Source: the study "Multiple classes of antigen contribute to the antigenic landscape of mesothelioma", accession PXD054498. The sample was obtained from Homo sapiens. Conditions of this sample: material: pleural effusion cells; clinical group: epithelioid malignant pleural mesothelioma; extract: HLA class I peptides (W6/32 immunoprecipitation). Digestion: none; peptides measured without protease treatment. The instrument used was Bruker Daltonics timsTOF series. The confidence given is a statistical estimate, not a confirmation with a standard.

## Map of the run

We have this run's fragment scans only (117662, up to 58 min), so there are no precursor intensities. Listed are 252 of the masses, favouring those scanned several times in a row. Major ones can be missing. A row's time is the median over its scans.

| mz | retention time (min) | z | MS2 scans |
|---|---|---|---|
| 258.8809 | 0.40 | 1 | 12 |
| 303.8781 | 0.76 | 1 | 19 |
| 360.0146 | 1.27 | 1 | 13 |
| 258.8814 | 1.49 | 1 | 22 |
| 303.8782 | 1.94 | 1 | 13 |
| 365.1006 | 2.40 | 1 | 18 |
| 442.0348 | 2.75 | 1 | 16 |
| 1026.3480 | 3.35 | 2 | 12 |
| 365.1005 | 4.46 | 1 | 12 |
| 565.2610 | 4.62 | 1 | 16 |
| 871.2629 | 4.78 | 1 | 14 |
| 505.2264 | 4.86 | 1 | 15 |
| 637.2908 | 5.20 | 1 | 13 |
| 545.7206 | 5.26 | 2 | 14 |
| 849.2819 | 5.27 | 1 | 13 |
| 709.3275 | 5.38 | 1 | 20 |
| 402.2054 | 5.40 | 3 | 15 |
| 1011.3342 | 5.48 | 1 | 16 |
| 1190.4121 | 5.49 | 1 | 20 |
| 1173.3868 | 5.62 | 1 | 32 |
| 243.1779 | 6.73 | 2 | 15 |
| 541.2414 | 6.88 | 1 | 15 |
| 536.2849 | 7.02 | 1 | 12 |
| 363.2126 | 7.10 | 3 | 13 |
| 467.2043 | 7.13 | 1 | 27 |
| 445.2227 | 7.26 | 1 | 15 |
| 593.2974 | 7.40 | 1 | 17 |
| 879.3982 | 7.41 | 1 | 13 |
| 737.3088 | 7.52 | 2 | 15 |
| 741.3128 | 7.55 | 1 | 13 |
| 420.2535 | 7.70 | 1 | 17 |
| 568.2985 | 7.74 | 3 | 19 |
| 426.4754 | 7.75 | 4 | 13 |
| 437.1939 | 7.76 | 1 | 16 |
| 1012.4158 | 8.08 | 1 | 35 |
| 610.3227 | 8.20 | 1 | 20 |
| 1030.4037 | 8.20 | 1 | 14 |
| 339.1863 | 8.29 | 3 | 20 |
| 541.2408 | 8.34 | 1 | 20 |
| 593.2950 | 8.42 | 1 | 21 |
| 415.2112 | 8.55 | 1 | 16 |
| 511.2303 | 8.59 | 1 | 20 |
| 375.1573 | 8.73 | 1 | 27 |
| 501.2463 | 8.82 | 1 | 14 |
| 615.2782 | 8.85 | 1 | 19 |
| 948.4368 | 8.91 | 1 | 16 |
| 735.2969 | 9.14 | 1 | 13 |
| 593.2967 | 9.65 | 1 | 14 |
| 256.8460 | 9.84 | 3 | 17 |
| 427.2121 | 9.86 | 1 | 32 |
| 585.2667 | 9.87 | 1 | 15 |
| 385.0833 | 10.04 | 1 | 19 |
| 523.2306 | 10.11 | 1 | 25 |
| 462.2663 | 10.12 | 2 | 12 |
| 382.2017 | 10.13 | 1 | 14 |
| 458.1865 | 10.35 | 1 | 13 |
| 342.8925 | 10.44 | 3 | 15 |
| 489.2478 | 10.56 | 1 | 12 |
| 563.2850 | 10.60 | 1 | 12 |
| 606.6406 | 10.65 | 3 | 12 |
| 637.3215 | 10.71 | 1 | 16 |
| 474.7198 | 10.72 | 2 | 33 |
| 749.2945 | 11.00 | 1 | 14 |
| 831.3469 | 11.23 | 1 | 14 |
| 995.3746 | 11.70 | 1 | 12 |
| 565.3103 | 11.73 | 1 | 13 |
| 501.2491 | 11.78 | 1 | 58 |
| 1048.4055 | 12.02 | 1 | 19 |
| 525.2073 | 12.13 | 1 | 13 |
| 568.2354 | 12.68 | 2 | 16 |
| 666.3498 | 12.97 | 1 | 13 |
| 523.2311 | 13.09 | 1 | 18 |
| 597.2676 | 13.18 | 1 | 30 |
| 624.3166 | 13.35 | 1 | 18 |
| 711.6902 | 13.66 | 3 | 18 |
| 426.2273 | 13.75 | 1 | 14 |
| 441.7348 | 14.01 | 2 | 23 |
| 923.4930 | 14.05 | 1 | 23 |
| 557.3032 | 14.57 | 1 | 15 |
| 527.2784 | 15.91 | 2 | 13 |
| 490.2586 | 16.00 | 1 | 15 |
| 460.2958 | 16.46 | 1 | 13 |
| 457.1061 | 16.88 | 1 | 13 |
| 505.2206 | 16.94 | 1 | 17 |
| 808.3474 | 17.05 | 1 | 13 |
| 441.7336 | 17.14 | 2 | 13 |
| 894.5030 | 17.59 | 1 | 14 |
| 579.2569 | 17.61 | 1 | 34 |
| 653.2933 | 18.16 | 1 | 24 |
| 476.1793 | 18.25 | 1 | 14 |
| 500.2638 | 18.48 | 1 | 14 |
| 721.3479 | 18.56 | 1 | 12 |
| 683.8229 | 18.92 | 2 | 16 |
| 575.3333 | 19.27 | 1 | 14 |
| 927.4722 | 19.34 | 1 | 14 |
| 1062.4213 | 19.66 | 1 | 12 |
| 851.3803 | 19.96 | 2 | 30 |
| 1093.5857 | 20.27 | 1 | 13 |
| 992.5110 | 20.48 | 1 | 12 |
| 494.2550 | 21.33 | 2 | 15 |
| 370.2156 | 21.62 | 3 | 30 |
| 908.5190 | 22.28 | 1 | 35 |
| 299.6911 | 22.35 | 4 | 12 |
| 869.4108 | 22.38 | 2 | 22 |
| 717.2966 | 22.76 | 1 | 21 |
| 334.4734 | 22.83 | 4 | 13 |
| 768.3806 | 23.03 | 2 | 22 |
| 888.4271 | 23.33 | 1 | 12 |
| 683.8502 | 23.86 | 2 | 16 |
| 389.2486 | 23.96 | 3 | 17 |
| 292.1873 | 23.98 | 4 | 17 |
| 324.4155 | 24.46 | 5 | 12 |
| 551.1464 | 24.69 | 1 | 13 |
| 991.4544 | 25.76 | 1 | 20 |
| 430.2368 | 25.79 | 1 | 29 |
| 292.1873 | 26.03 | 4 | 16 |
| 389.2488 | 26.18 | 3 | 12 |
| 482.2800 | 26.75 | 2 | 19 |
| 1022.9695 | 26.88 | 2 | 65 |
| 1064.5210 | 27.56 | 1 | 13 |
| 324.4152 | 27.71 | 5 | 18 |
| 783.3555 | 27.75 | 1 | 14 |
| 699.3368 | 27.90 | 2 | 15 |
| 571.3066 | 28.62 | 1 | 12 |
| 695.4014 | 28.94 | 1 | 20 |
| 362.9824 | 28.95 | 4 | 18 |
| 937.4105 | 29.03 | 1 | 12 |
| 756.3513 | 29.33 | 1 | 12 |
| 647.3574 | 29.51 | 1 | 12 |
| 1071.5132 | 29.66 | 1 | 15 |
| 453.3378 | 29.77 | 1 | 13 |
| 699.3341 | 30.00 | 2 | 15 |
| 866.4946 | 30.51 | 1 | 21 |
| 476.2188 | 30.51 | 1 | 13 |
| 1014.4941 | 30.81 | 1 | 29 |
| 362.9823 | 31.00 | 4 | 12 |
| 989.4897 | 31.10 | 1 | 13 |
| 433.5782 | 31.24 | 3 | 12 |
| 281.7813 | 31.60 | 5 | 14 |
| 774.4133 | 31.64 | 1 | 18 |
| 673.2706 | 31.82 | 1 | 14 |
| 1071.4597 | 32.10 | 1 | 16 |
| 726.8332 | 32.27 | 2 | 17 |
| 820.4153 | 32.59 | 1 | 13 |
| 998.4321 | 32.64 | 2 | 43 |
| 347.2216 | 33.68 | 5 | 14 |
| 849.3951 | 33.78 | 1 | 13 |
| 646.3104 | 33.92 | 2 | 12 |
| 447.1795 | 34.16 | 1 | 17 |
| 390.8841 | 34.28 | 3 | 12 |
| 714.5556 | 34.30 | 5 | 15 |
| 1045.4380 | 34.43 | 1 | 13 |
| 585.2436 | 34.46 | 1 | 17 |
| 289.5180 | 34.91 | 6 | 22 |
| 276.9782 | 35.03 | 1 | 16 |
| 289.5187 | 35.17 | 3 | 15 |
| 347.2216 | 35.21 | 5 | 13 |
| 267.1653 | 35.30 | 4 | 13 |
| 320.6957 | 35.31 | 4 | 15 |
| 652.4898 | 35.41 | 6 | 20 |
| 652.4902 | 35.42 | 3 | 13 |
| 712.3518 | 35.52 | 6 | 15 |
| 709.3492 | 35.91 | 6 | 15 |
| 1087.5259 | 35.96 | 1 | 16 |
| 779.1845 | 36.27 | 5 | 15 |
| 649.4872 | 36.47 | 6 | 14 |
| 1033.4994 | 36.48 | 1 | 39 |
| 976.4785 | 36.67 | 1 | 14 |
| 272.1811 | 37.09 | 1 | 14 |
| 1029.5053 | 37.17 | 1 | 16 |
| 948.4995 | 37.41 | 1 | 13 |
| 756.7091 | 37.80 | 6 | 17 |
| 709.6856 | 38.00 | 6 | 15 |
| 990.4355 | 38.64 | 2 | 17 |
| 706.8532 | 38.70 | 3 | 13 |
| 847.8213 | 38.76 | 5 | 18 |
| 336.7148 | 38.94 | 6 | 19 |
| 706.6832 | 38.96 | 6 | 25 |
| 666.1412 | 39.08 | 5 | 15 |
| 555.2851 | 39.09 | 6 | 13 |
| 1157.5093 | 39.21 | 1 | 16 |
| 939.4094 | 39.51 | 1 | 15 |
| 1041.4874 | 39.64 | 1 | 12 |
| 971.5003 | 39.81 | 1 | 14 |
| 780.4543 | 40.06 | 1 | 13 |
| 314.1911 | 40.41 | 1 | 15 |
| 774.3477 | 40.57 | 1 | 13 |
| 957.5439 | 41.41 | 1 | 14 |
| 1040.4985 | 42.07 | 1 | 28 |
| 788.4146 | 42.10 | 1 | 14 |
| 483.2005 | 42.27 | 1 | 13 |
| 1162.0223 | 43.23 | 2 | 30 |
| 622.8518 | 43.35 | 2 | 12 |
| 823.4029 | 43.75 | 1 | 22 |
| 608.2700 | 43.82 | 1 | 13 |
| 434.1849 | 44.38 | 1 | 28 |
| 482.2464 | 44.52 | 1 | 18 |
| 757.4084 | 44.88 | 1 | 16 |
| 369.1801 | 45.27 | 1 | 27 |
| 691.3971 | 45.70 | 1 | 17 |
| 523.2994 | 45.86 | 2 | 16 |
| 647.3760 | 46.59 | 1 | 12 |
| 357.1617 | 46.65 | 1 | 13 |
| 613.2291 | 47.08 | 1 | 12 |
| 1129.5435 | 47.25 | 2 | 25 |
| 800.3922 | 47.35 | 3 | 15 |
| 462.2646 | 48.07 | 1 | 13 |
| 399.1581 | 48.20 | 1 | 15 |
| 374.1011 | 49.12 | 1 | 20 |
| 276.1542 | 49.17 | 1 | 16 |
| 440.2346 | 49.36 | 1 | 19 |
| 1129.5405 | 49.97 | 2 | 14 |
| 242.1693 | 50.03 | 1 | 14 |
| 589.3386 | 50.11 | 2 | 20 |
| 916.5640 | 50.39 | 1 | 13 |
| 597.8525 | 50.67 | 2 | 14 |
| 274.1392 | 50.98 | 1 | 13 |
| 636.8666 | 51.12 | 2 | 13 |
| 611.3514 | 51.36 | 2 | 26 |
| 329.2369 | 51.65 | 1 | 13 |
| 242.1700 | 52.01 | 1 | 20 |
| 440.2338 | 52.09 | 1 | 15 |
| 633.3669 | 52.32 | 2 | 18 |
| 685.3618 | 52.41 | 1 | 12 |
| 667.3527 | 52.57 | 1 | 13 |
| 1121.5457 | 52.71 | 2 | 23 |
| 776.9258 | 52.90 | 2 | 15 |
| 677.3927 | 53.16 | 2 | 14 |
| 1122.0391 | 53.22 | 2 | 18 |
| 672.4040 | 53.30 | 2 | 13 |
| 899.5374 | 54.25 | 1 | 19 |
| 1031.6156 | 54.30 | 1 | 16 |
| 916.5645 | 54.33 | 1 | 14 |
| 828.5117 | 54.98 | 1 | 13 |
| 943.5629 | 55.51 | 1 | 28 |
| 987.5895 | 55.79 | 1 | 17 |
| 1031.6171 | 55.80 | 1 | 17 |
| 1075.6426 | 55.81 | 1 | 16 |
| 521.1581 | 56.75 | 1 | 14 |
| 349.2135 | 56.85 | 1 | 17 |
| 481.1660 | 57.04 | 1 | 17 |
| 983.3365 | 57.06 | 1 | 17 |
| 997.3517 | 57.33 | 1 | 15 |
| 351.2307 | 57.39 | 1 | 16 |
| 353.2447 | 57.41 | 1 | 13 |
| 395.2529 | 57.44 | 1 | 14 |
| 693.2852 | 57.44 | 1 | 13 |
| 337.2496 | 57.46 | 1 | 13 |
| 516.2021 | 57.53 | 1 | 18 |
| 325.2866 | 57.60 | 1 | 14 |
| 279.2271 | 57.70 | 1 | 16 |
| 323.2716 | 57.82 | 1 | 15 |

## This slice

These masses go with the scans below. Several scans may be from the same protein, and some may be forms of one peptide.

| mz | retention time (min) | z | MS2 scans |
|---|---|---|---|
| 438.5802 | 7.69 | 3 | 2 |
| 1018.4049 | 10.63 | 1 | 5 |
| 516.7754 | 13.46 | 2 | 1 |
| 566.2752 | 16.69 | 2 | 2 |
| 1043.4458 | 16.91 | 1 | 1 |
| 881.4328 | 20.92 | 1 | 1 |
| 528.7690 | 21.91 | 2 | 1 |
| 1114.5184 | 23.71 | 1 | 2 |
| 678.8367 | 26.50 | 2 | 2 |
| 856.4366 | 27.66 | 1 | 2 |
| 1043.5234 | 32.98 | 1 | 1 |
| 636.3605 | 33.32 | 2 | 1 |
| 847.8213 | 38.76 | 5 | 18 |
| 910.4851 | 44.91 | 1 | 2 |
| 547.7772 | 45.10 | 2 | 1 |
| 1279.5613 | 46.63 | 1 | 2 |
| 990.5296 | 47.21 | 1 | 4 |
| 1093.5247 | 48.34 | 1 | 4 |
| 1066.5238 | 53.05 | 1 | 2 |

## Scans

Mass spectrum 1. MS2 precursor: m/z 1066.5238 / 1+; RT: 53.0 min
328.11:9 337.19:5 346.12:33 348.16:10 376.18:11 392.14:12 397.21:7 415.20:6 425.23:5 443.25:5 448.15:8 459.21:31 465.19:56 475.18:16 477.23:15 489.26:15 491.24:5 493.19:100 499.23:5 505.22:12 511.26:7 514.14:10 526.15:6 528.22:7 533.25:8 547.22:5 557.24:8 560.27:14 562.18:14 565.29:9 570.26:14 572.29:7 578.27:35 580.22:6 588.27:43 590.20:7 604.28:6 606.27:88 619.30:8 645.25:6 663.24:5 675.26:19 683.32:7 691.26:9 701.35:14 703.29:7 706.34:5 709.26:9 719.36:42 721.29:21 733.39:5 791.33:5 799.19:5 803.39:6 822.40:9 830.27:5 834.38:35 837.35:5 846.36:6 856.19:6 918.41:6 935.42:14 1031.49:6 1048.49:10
Best match: TEDFIIDTL
Probability correct: 0.99
From: Exosome complex component 10 (EXOSC10, Q01780)
Labelled peaks:
346.12 b3
376.18 int DFI
392.14 int EDF
443.25 y4-H2O
465.19 a4
475.18 b4-H2O
489.26 int DFII
493.19 b4
505.22 int EDFI
578.27 a5
588.27 b5-H2O
606.27 b5
701.35 b6-H2O
719.36 b6
834.38 b7
935.42 b8

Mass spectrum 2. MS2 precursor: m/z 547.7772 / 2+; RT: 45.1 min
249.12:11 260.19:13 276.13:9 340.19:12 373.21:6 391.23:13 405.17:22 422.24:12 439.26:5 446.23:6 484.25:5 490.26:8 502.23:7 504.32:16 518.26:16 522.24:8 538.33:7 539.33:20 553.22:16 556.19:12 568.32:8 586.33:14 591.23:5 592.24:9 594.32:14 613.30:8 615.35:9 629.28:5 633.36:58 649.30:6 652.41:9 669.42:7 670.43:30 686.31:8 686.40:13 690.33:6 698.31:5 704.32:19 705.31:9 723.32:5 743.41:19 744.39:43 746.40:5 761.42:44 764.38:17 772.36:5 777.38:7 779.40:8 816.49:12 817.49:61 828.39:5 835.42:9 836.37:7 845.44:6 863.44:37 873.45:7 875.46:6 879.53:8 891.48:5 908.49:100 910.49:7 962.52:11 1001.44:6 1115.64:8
Best match: GEFQELMKL
Probability correct: 0.99
From: Mediator of RNA polymerase II transcription subunit 4 (MED4, Q9NPJ6)
Labelled peaks:
260.19 y2
391.23 y3
405.17 int EFQ
446.23 y7-NH3++
502.23 int QELM
504.32 y4
518.26 int FQEL
591.23 b5
615.35 y5-H2O
633.36 y5
686.31 b6-H2O
704.32 b6
705.31 b6 isotope
743.41 y6-H2O
744.39 y6-NH3
761.42 y6
908.49 y7

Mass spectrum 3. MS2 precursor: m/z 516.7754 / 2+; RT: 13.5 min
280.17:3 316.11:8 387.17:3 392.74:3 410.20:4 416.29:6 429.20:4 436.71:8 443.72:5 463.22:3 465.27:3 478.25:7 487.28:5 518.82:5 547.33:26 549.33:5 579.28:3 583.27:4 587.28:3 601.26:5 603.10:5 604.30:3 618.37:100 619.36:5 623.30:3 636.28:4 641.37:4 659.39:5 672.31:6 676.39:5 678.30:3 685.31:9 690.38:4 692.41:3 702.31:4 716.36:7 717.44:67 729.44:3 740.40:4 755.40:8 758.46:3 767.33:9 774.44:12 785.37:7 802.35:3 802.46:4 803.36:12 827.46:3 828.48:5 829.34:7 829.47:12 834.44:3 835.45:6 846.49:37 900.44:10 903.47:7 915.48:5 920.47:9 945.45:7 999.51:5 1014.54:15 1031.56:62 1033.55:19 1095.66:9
Best match: GEEVAMRKL
Probability correct: 0.99
From: Prelamin-A/C (LMNA, P02545)
Labelled peaks:
316.11 b3
416.29 y3
487.28 int AMRK
547.33 y4
618.37 y5
619.36 y5 isotope
717.44 y6
846.49 y7

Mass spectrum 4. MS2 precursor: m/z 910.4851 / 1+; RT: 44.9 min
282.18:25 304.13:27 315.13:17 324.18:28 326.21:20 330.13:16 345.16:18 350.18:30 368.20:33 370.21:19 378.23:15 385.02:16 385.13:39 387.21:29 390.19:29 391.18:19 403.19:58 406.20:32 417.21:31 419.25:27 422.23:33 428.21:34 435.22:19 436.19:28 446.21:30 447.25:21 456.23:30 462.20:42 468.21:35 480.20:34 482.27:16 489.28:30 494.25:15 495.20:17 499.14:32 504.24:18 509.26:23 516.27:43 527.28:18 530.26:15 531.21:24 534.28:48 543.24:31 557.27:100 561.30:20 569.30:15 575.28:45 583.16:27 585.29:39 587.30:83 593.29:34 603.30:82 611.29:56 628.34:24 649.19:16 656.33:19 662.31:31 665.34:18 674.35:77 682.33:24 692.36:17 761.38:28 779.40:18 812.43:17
Best match: VSIFSSASL
Probability correct: 0.99
From: Methylsterol monooxygenase 1 (MSMO1, Q15800)
Labelled peaks:
435.22 int SIFS
446.21 y5-H2O
447.25 b4
516.27 b5-H2O
534.28 b5
593.29 y6-H2O
603.30 b6-H2O
611.29 y6
674.35 b7-H2O
692.36 b7
761.38 b8-H2O
779.40 b8

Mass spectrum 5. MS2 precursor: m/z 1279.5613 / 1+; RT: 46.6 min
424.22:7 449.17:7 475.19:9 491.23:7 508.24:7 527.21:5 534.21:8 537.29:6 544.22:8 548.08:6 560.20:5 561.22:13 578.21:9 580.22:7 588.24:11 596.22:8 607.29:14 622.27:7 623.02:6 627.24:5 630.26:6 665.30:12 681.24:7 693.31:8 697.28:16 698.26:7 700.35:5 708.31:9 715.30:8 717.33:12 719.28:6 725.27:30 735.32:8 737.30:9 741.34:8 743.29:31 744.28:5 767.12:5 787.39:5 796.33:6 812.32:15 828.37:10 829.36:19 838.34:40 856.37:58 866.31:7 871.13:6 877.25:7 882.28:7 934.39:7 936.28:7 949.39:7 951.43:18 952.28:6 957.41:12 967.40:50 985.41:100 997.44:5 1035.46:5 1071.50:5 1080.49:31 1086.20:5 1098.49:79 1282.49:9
Best match: FTDESYLELY
Probability correct: 0.99
From: Exosome complex component 10 (EXOSC10, Q01780)
Labelled peaks:
424.22 y3
537.29 y4
580.22 b5
700.35 y5
715.30 a6
725.27 b6-H2O
743.29 b6
744.28 b6 isotope
787.39 y6
828.37 a7
838.34 b7-H2O
856.37 b7
957.41 a8
967.40 b8-H2O
985.41 b8
1080.49 b9-H2O
1098.49 b9

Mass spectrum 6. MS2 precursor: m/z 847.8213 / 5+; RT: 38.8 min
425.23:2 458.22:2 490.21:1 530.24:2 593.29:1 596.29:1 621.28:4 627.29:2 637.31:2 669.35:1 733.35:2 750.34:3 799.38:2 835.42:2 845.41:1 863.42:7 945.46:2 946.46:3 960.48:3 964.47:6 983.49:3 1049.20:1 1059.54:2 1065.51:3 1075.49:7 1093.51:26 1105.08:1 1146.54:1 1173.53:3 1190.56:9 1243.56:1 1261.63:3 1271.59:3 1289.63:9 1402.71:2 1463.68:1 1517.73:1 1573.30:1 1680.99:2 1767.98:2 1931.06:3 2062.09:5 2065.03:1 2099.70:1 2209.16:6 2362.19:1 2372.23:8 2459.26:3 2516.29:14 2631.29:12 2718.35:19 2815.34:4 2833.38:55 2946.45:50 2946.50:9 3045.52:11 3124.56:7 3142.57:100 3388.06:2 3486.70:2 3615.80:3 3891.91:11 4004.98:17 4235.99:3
Best match: not identified

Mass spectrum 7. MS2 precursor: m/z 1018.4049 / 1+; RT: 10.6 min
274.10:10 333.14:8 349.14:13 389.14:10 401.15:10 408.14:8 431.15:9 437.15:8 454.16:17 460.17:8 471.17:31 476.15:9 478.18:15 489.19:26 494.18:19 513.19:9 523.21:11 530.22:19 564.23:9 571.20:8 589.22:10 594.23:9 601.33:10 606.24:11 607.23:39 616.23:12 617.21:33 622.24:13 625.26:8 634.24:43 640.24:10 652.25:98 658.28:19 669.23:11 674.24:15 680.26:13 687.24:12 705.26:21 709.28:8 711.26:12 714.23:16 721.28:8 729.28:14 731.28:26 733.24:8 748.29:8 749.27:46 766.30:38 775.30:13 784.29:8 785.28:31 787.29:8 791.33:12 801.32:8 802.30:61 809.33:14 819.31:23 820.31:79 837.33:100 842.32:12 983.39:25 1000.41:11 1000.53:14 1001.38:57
Best match: GTDSQYNAY
Probability correct: 0.99
From: Methylsterol monooxygenase 1 (MSMO1, Q15800)
Labelled peaks:
274.10 b3
349.14 y3-H2O
471.17 b5-H2O
489.19 b5
494.18 int DSQY
513.19 y4-NH3
530.22 y4
634.24 b6-H2O
652.25 b6
658.28 y5
748.29 b7-H2O
749.27 b7-NH3
766.30 b7
809.33 a8
819.31 b8-H2O
820.31 b8-NH3
837.33 b8
842.32 y7-H2O
1000.41 precursor-H2O
1001.38 precursor-NH3

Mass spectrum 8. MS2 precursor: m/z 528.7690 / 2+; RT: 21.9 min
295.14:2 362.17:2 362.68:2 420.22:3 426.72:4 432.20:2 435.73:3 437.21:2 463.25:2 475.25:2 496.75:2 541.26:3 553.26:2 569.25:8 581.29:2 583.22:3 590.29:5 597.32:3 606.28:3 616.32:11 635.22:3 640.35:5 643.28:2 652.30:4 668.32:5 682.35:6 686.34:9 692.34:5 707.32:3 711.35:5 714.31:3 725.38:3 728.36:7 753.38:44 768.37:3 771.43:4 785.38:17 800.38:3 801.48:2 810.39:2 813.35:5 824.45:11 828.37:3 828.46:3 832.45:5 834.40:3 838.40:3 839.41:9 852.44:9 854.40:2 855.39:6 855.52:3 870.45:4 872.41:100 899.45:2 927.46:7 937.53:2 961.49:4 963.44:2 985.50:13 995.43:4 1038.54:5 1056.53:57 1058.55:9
Best match: ALSGMRHVW
Probability correct: 0.99
From: tRNA (guanine(6)-N(2))-methyltransferase THUMP3 (THUMPD3, Q9BV44)
Labelled peaks:
426.72 b8++
432.20 int SGMR
597.32 y4
616.32 b6
725.38 a7
728.36 y5
753.38 b7
785.38 y6
824.45 a8
852.44 b8
854.40 y7-H2O
855.39 y7-NH3
872.41 y7
985.50 y8
1056.53 precursor

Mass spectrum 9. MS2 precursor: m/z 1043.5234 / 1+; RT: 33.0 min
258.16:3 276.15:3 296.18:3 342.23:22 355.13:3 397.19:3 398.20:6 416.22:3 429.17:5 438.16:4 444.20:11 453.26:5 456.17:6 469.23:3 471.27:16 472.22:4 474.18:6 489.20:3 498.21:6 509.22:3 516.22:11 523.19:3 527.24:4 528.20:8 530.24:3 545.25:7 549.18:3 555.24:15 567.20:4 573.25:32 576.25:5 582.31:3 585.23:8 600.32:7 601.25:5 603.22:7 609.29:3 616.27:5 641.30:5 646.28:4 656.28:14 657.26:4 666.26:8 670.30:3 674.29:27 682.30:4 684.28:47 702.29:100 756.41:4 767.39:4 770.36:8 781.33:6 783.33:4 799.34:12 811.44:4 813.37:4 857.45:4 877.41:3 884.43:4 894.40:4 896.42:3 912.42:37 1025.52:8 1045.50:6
Best match: GETGVEEPIL
Probability correct: 0.99
From: Ubiquitin carboxyl-terminal hydrolase 9Y (USP9Y, O00507)
Labelled peaks:
342.23 y3
416.22 a5
444.20 b5
453.26 y4-H2O
469.23 int EEPI
471.27 y4
545.25 a6
555.24 b6-H2O
573.25 b6
582.31 y5-H2O
600.32 y5
674.29 a7
684.28 b7-H2O
702.29 b7
756.41 y7
781.33 b8-H2O
799.34 b8
857.45 y8
884.43 a9
894.40 b9-H2O
912.42 b9

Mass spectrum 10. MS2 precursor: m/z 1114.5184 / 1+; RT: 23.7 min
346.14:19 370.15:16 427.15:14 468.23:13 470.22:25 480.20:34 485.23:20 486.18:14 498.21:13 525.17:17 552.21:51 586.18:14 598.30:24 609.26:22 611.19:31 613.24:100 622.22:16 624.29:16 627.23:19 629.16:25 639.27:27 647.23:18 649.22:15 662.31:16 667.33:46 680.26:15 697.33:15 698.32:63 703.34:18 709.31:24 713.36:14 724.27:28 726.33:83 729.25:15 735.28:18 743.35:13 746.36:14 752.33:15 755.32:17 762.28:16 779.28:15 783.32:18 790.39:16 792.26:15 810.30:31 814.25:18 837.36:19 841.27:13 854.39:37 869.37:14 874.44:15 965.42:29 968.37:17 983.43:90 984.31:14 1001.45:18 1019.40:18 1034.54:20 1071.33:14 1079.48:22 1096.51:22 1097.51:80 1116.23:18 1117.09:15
Best match: [Gln->pyro-Glu]-QEKEDLQEL
Probability correct: 0.99
From: Prelamin-A/C (LMNA, P02545)
Labelled peaks:
470.22 a4
498.21 b4
613.24 b5
709.31 b6-NH3
726.33 b6
746.36 y6
837.36 b7-NH3
854.39 b7
874.44 y7
965.42 b8-H2O
983.43 b8
1096.51 precursor-H2O
1097.51 precursor-NH3

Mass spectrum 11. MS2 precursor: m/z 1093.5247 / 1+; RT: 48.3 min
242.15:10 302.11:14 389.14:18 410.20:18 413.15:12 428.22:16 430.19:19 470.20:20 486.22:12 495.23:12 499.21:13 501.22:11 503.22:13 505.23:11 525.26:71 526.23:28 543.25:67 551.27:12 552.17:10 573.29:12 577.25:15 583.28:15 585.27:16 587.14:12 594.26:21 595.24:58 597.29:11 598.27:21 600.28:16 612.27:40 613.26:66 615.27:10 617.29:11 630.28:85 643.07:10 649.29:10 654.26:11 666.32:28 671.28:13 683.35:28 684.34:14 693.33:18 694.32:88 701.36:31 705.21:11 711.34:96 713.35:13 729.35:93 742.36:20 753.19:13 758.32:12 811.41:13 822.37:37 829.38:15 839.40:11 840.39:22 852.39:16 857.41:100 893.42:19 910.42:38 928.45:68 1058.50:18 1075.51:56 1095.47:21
Best match: QLWDSVQAF
Probability correct: 0.99
From: RUS family member 1 (RUSF1, Q96GQ5)
Labelled peaks:
242.15 b2
302.11 int WD
389.14 int WDS
428.22 b3
430.19 int DSVQ
525.26 b4-H2O
526.23 b4-NH3
543.25 b4
551.27 y5
612.27 b5-H2O
613.26 b5-NH3
630.28 b5
649.29 y6-NH3
666.32 y6
701.36 a6
711.34 b6-H2O
729.35 b6
839.40 b7-H2O
840.39 b7-NH3
852.39 y7
857.41 b7
910.42 b8-H2O
928.45 b8
1075.51 precursor-H2O

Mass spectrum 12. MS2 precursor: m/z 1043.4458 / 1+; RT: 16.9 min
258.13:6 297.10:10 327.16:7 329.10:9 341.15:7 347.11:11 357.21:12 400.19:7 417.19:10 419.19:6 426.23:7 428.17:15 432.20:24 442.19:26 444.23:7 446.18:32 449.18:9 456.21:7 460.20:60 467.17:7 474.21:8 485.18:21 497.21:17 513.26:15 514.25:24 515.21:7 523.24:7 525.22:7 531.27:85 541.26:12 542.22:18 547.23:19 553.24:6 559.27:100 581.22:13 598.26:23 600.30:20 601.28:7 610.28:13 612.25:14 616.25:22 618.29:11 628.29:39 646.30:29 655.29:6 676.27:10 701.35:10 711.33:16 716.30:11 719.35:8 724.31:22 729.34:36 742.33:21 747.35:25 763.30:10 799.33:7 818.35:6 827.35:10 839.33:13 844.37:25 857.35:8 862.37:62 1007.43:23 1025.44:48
Best match: VSDSGISTDY
Probability correct: 0.99
From: Erythropoietin receptor (EPOR, P19235)
Labelled peaks:
297.10 y2
347.11 int SDSG
417.19 int ISTD
428.17 b5-H2O
446.18 b5
467.17 y4-H2O
485.18 y4
531.27 a6
541.26 b6-H2O
559.27 b6
598.26 y5
628.29 b7-H2O
646.30 b7
655.29 y6
719.35 a8
724.31 y7-H2O
729.34 b8-H2O
742.33 y7
747.35 b8
839.33 y8-H2O
844.37 b9-H2O
857.35 y8
862.37 b9
1025.44 precursor-H2O

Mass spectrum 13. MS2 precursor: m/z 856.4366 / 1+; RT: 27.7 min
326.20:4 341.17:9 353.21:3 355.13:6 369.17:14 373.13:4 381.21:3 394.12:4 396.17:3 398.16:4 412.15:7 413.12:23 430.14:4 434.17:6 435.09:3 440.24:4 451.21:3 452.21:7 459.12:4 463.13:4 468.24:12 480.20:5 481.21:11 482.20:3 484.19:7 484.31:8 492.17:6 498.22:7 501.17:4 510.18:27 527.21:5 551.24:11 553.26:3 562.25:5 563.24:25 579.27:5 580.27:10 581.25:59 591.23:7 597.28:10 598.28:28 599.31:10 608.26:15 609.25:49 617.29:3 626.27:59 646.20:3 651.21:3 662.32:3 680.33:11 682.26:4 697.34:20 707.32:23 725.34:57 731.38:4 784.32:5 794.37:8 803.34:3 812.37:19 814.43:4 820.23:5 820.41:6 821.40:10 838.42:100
Best match: QEDGPVVI
Probability correct: 0.99
From: Translocon-associated protein subunit beta (SSR2, P43308)
Labelled peaks:
369.17 int DGPV
373.13 b3
412.15 b4-H2O
484.31 y5
510.18 b5-NH3
527.21 b5
598.28 a6
608.26 b6-H2O
609.25 b6-NH3
626.27 b6
697.34 a7
725.34 b7
838.42 precursor-H2O

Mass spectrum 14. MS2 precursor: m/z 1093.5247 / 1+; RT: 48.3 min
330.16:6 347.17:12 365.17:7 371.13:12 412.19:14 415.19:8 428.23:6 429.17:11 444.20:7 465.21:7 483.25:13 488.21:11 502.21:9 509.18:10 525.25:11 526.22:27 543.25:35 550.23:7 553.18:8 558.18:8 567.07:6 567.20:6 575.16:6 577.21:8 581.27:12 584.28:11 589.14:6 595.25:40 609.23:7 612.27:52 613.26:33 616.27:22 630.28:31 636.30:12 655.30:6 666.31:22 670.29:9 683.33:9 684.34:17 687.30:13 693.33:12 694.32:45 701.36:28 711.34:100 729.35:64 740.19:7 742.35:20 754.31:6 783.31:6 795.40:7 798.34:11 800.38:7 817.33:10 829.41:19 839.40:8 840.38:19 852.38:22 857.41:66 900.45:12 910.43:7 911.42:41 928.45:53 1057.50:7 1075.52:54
Same precursor as scan 11 and at about the same time. The peaks in common include that scan's b3, b4, b5, b6, b7, b8, y6 and y7.
Best match: QLWDSVQAF
Probability correct: 0.99
From: RUS family member 1 (RUSF1, Q96GQ5)
Labelled peaks:
347.17 y3-H2O
365.17 y3
415.19 int LWD
428.23 b3
488.21 int WDSV
525.25 b4-H2O
526.22 b4-NH3
543.25 b4
612.27 b5-H2O
613.26 b5-NH3
630.28 b5
666.31 y6
701.36 a6
711.34 b6-H2O
729.35 b6
829.41 a7
839.40 b7-H2O
840.38 b7-NH3
852.38 y7
857.41 b7
900.45 a8
910.43 b8-H2O
911.42 b8-NH3
928.45 b8
1075.52 precursor-H2O

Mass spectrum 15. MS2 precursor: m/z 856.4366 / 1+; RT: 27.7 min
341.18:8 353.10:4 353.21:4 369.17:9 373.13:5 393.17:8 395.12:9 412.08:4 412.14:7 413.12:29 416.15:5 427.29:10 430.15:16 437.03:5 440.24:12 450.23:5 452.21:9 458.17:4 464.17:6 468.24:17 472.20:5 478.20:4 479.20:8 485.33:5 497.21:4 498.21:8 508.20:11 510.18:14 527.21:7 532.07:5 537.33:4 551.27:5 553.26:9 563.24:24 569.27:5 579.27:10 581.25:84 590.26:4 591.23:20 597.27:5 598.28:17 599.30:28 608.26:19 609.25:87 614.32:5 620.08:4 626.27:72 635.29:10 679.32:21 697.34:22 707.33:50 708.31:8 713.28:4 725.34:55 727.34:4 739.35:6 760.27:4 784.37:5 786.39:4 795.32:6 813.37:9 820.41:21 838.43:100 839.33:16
The same precursor as scan 13 and at about the same time. Shared peaks include that scan's b3, b5, b6 and b7.
Best match: QEDGPVVI
Probability correct: 0.99
From: Translocon-associated protein subunit beta (SSR2, P43308)
Labelled peaks:
353.21 int GPVV
369.17 int DGPV
373.13 b3
412.14 b4-H2O
413.12 b4-NH3
427.29 y4
430.15 b4
510.18 b5-NH3
527.21 b5
598.28 a6
608.26 b6-H2O
609.25 b6-NH3
626.27 b6
697.34 a7
707.33 b7-H2O
708.31 b7-NH3
725.34 b7
838.43 precursor-H2O

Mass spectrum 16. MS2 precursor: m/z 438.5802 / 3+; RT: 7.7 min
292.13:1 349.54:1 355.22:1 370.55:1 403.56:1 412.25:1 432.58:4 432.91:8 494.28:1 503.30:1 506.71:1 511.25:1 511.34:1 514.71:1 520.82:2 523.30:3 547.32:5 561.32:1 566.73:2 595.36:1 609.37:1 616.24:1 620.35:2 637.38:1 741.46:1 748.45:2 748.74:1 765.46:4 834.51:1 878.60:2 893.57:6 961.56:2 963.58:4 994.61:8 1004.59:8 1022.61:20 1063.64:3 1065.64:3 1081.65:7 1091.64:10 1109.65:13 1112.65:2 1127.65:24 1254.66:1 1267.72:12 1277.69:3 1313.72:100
Best match: RVRAGPKKESW
Probability correct: 0.99
From: RUS family member 1 (RUSF1, Q96GQ5)
Labelled peaks:
292.13 y2
432.58 precursor-H2O+++
432.91 precursor-NH3+++
503.30 b9-NH3++
523.30 b5-NH3
620.35 b6-NH3
637.38 b6
748.45 b7-NH3
765.46 b7
893.57 b8
994.61 a9
1004.59 b9-H2O
1022.61 b9
1081.65 a10
1091.64 b10-H2O
1109.65 b10
1313.72 precursor

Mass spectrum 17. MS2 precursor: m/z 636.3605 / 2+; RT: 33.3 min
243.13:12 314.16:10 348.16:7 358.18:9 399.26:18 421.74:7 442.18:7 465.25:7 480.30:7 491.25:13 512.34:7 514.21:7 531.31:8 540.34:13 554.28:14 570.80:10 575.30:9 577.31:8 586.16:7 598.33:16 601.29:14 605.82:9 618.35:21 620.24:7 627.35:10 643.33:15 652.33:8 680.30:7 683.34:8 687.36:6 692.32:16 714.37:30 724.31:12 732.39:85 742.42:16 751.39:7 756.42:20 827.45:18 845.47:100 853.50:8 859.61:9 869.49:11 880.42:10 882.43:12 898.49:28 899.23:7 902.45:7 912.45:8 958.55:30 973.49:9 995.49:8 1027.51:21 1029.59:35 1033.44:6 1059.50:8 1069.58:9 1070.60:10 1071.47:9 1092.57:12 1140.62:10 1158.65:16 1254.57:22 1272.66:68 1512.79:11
Best match: LEALLNSKEAAL
Probability correct: 0.99
From: Prelamin-A/C (LMNA, P02545)
Labelled peaks:
243.13 b2
314.16 b3
358.18 y7-NH3++
491.25 b9-NH3++
512.34 a5
531.31 y5
540.34 b5
570.80 b11++
601.29 y6-NH3
618.35 y6
627.35 precursor-H2O++
714.37 y7-H2O
732.39 y7
827.45 y8-H2O
845.47 y8
869.49 b8
958.55 y9
1029.59 y10
1069.58 b10
1070.60 b10 isotope
1140.62 b11
1158.65 y11

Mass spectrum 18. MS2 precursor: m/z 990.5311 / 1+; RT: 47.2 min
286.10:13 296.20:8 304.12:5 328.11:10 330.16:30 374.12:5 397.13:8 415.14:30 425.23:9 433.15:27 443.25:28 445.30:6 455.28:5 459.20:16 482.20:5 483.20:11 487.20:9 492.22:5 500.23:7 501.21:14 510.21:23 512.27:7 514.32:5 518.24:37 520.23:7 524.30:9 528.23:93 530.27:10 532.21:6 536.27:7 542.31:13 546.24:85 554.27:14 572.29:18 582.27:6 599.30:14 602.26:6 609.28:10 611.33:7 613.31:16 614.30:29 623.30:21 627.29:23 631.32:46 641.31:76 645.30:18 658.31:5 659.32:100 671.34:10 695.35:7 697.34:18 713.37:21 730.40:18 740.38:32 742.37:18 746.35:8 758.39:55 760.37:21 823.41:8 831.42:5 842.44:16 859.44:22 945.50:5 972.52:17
Best match: SESELLVTI
Probability correct: 0.99
From: tRNA (guanine(6)-N(2))-methyltransferase THUMP3 (THUMPD3, Q9BV44)
Labelled peaks:
330.16 int SEL
415.14 b4-H2O
433.15 b4
443.25 int SELL
445.30 y4
455.28 int ELLV
459.20 int ESEL
518.24 a5
528.23 b5-H2O
546.24 b5
631.32 a6
641.31 b6-H2O
659.32 b6
730.40 a7
740.38 b7-H2O
758.39 b7
859.44 b8
972.52 precursor-H2O

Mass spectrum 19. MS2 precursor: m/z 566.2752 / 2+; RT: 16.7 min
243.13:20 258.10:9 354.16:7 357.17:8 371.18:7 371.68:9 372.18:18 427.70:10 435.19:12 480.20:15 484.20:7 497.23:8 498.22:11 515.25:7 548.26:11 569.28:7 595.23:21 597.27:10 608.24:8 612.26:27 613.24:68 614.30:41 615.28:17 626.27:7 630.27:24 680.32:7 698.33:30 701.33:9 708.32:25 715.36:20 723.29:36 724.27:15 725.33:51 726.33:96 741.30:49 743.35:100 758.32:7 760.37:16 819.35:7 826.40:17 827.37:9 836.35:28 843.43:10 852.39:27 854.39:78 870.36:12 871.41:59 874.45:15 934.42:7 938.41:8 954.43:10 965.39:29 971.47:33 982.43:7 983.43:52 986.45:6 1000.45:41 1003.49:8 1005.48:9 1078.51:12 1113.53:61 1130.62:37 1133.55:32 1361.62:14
Compared with scan 10, the neutral mass is about 17.02 Da heavier. The peaks in common include that scan's y7. Moved by the same mass: that scan's b5 to 630.27, b6 to 743.35, b7 to 871.41, b8 to 1000.45.
Best match: QEKEDLQEL
Probability correct: 0.99
From: Prelamin-A/C (LMNA, P02545)
Labelled peaks:
243.13 y2-H2O
258.10 b2
357.17 int DLQ
371.18 y3-H2O
372.18 b6++
427.70 b7-NH3++
497.23 b4-H2O
498.22 b4-NH3
515.25 b4
612.26 b5-H2O
613.24 b5-NH3
630.27 b5
715.36 a6
725.33 b6-H2O
726.33 b6-NH3
743.35 b6
854.39 b7-NH3
871.41 b7
874.45 y7
982.43 b8-H2O
983.43 b8-NH3
986.45 y8-NH3
1000.45 b8
1003.49 y8

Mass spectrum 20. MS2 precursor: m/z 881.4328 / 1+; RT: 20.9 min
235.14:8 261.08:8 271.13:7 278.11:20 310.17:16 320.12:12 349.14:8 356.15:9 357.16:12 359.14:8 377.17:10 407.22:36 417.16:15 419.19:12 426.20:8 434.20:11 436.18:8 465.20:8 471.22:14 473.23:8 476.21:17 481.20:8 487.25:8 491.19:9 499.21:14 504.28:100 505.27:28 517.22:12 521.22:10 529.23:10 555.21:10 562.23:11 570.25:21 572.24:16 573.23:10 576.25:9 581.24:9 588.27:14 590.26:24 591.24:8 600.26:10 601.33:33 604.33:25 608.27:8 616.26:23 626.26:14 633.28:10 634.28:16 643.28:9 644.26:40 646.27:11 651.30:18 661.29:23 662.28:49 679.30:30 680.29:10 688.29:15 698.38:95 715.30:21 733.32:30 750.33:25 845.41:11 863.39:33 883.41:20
Best match: YNVGSSAAL
Probability correct: 0.99
From: Translocon-associated protein subunit beta (SSR2, P43308)
Labelled peaks:
278.11 b2
377.17 b3
417.16 b4-NH3
434.20 b4
487.25 y6-H2O
505.27 y6
521.22 b5
590.26 b6-H2O
591.24 b6-NH3
604.33 y7
608.27 b6
651.30 a7
661.29 b7-H2O
662.28 b7-NH3
679.30 b7
733.32 b8-NH3
750.33 b8
863.39 precursor-H2O

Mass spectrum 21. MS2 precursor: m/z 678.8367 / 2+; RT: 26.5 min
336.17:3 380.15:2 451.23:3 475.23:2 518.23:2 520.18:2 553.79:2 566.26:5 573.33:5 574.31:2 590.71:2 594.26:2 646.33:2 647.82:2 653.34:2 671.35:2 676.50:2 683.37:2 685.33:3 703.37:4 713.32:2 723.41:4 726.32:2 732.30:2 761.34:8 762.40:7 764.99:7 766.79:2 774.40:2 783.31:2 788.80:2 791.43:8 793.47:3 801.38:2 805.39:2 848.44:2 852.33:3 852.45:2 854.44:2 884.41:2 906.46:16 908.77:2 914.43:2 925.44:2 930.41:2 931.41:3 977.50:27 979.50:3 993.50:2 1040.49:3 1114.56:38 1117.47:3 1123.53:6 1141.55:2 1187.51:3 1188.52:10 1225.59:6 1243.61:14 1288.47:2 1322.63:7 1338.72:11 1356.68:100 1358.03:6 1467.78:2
Best match: IEHADFAGVERL
Probability correct: 0.90
From: T-complex protein 1 subunit beta (CCT2, P78371)
Labelled peaks:
451.23 b4
566.26 b5
573.33 y5
685.33 a6
713.32 b6
774.40 y7-NH3
791.43 y7
906.46 y8
977.50 y9
1114.56 y10
1225.59 b11
1243.61 y11
1356.68 precursor

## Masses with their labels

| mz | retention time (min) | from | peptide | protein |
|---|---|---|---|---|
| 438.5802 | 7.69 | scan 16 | RVRAGPKKESW | RUSF1 |
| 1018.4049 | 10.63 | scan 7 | GTDSQYNAY | MSMO1 |
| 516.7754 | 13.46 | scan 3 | GEEVAMRKL | LMNA |
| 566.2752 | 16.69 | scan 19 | QEKEDLQEL | LMNA |
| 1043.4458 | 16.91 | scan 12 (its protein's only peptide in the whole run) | VSDSGISTDY | EPOR (rests on one peptide) |
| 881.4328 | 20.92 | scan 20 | YNVGSSAAL | SSR2 |
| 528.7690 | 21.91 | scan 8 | ALSGMRHVW | THUMPD3 |
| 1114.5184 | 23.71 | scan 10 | [Gln->pyro-Glu]-QEKEDLQEL | LMNA |
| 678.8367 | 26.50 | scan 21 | IEHADFAGVERL | CCT2 |
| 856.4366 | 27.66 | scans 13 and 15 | QEDGPVVI | SSR2 |
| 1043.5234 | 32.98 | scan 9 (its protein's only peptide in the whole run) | GETGVEEPIL | USP9Y (rests on one peptide) |
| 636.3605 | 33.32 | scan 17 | LEALLNSKEAAL | LMNA |
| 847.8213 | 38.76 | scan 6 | unknown | - |
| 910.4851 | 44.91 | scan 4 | VSIFSSASL | MSMO1 |
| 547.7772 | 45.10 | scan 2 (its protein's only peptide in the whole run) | GEFQELMKL | MED4 (rests on one peptide) |
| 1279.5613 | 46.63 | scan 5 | FTDESYLELY | EXOSC10 |
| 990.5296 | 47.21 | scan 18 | SESELLVTI | THUMPD3 |
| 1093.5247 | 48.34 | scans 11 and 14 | QLWDSVQAF | RUSF1 |
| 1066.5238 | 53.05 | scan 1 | TEDFIIDTL | EXOSC10 |

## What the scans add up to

- Scans 1 and 5: 2 peptides of Exosome complex component 10 (EXOSC10, Q01780). These scans cover residues 335-343 and 486-495 of its 885 residues.
- Scans 3, 10, 17 and 19: 3 peptides of Prelamin-A/C (LMNA, P02545). These scans cover residues 30-38, 137-148 and 535-543 of its 664 residues.
- Scans 4 and 7: 2 peptides of Methylsterol monooxygenase 1 (MSMO1, Q15800). These scans cover residues 7-15 and 273-281 of its 293 residues.
- Scans 8 and 18: 2 peptides of tRNA (guanine(6)-N(2))-methyltransferase THUMP3 (THUMPD3, Q9BV44). These scans cover residues 32-40 and 454-462 of its 507 residues.
- Scans 11, 14 and 16: 2 peptides of RUS family member 1 (RUSF1, Q96GQ5). These scans cover residues 94-102 and 407-417 of its 468 residues.
- Scans 13, 15 and 20: 2 peptides of Translocon-associated protein subunit beta (SSR2, P43308). These scans cover residues 47-55 and 115-122 of its 183 residues.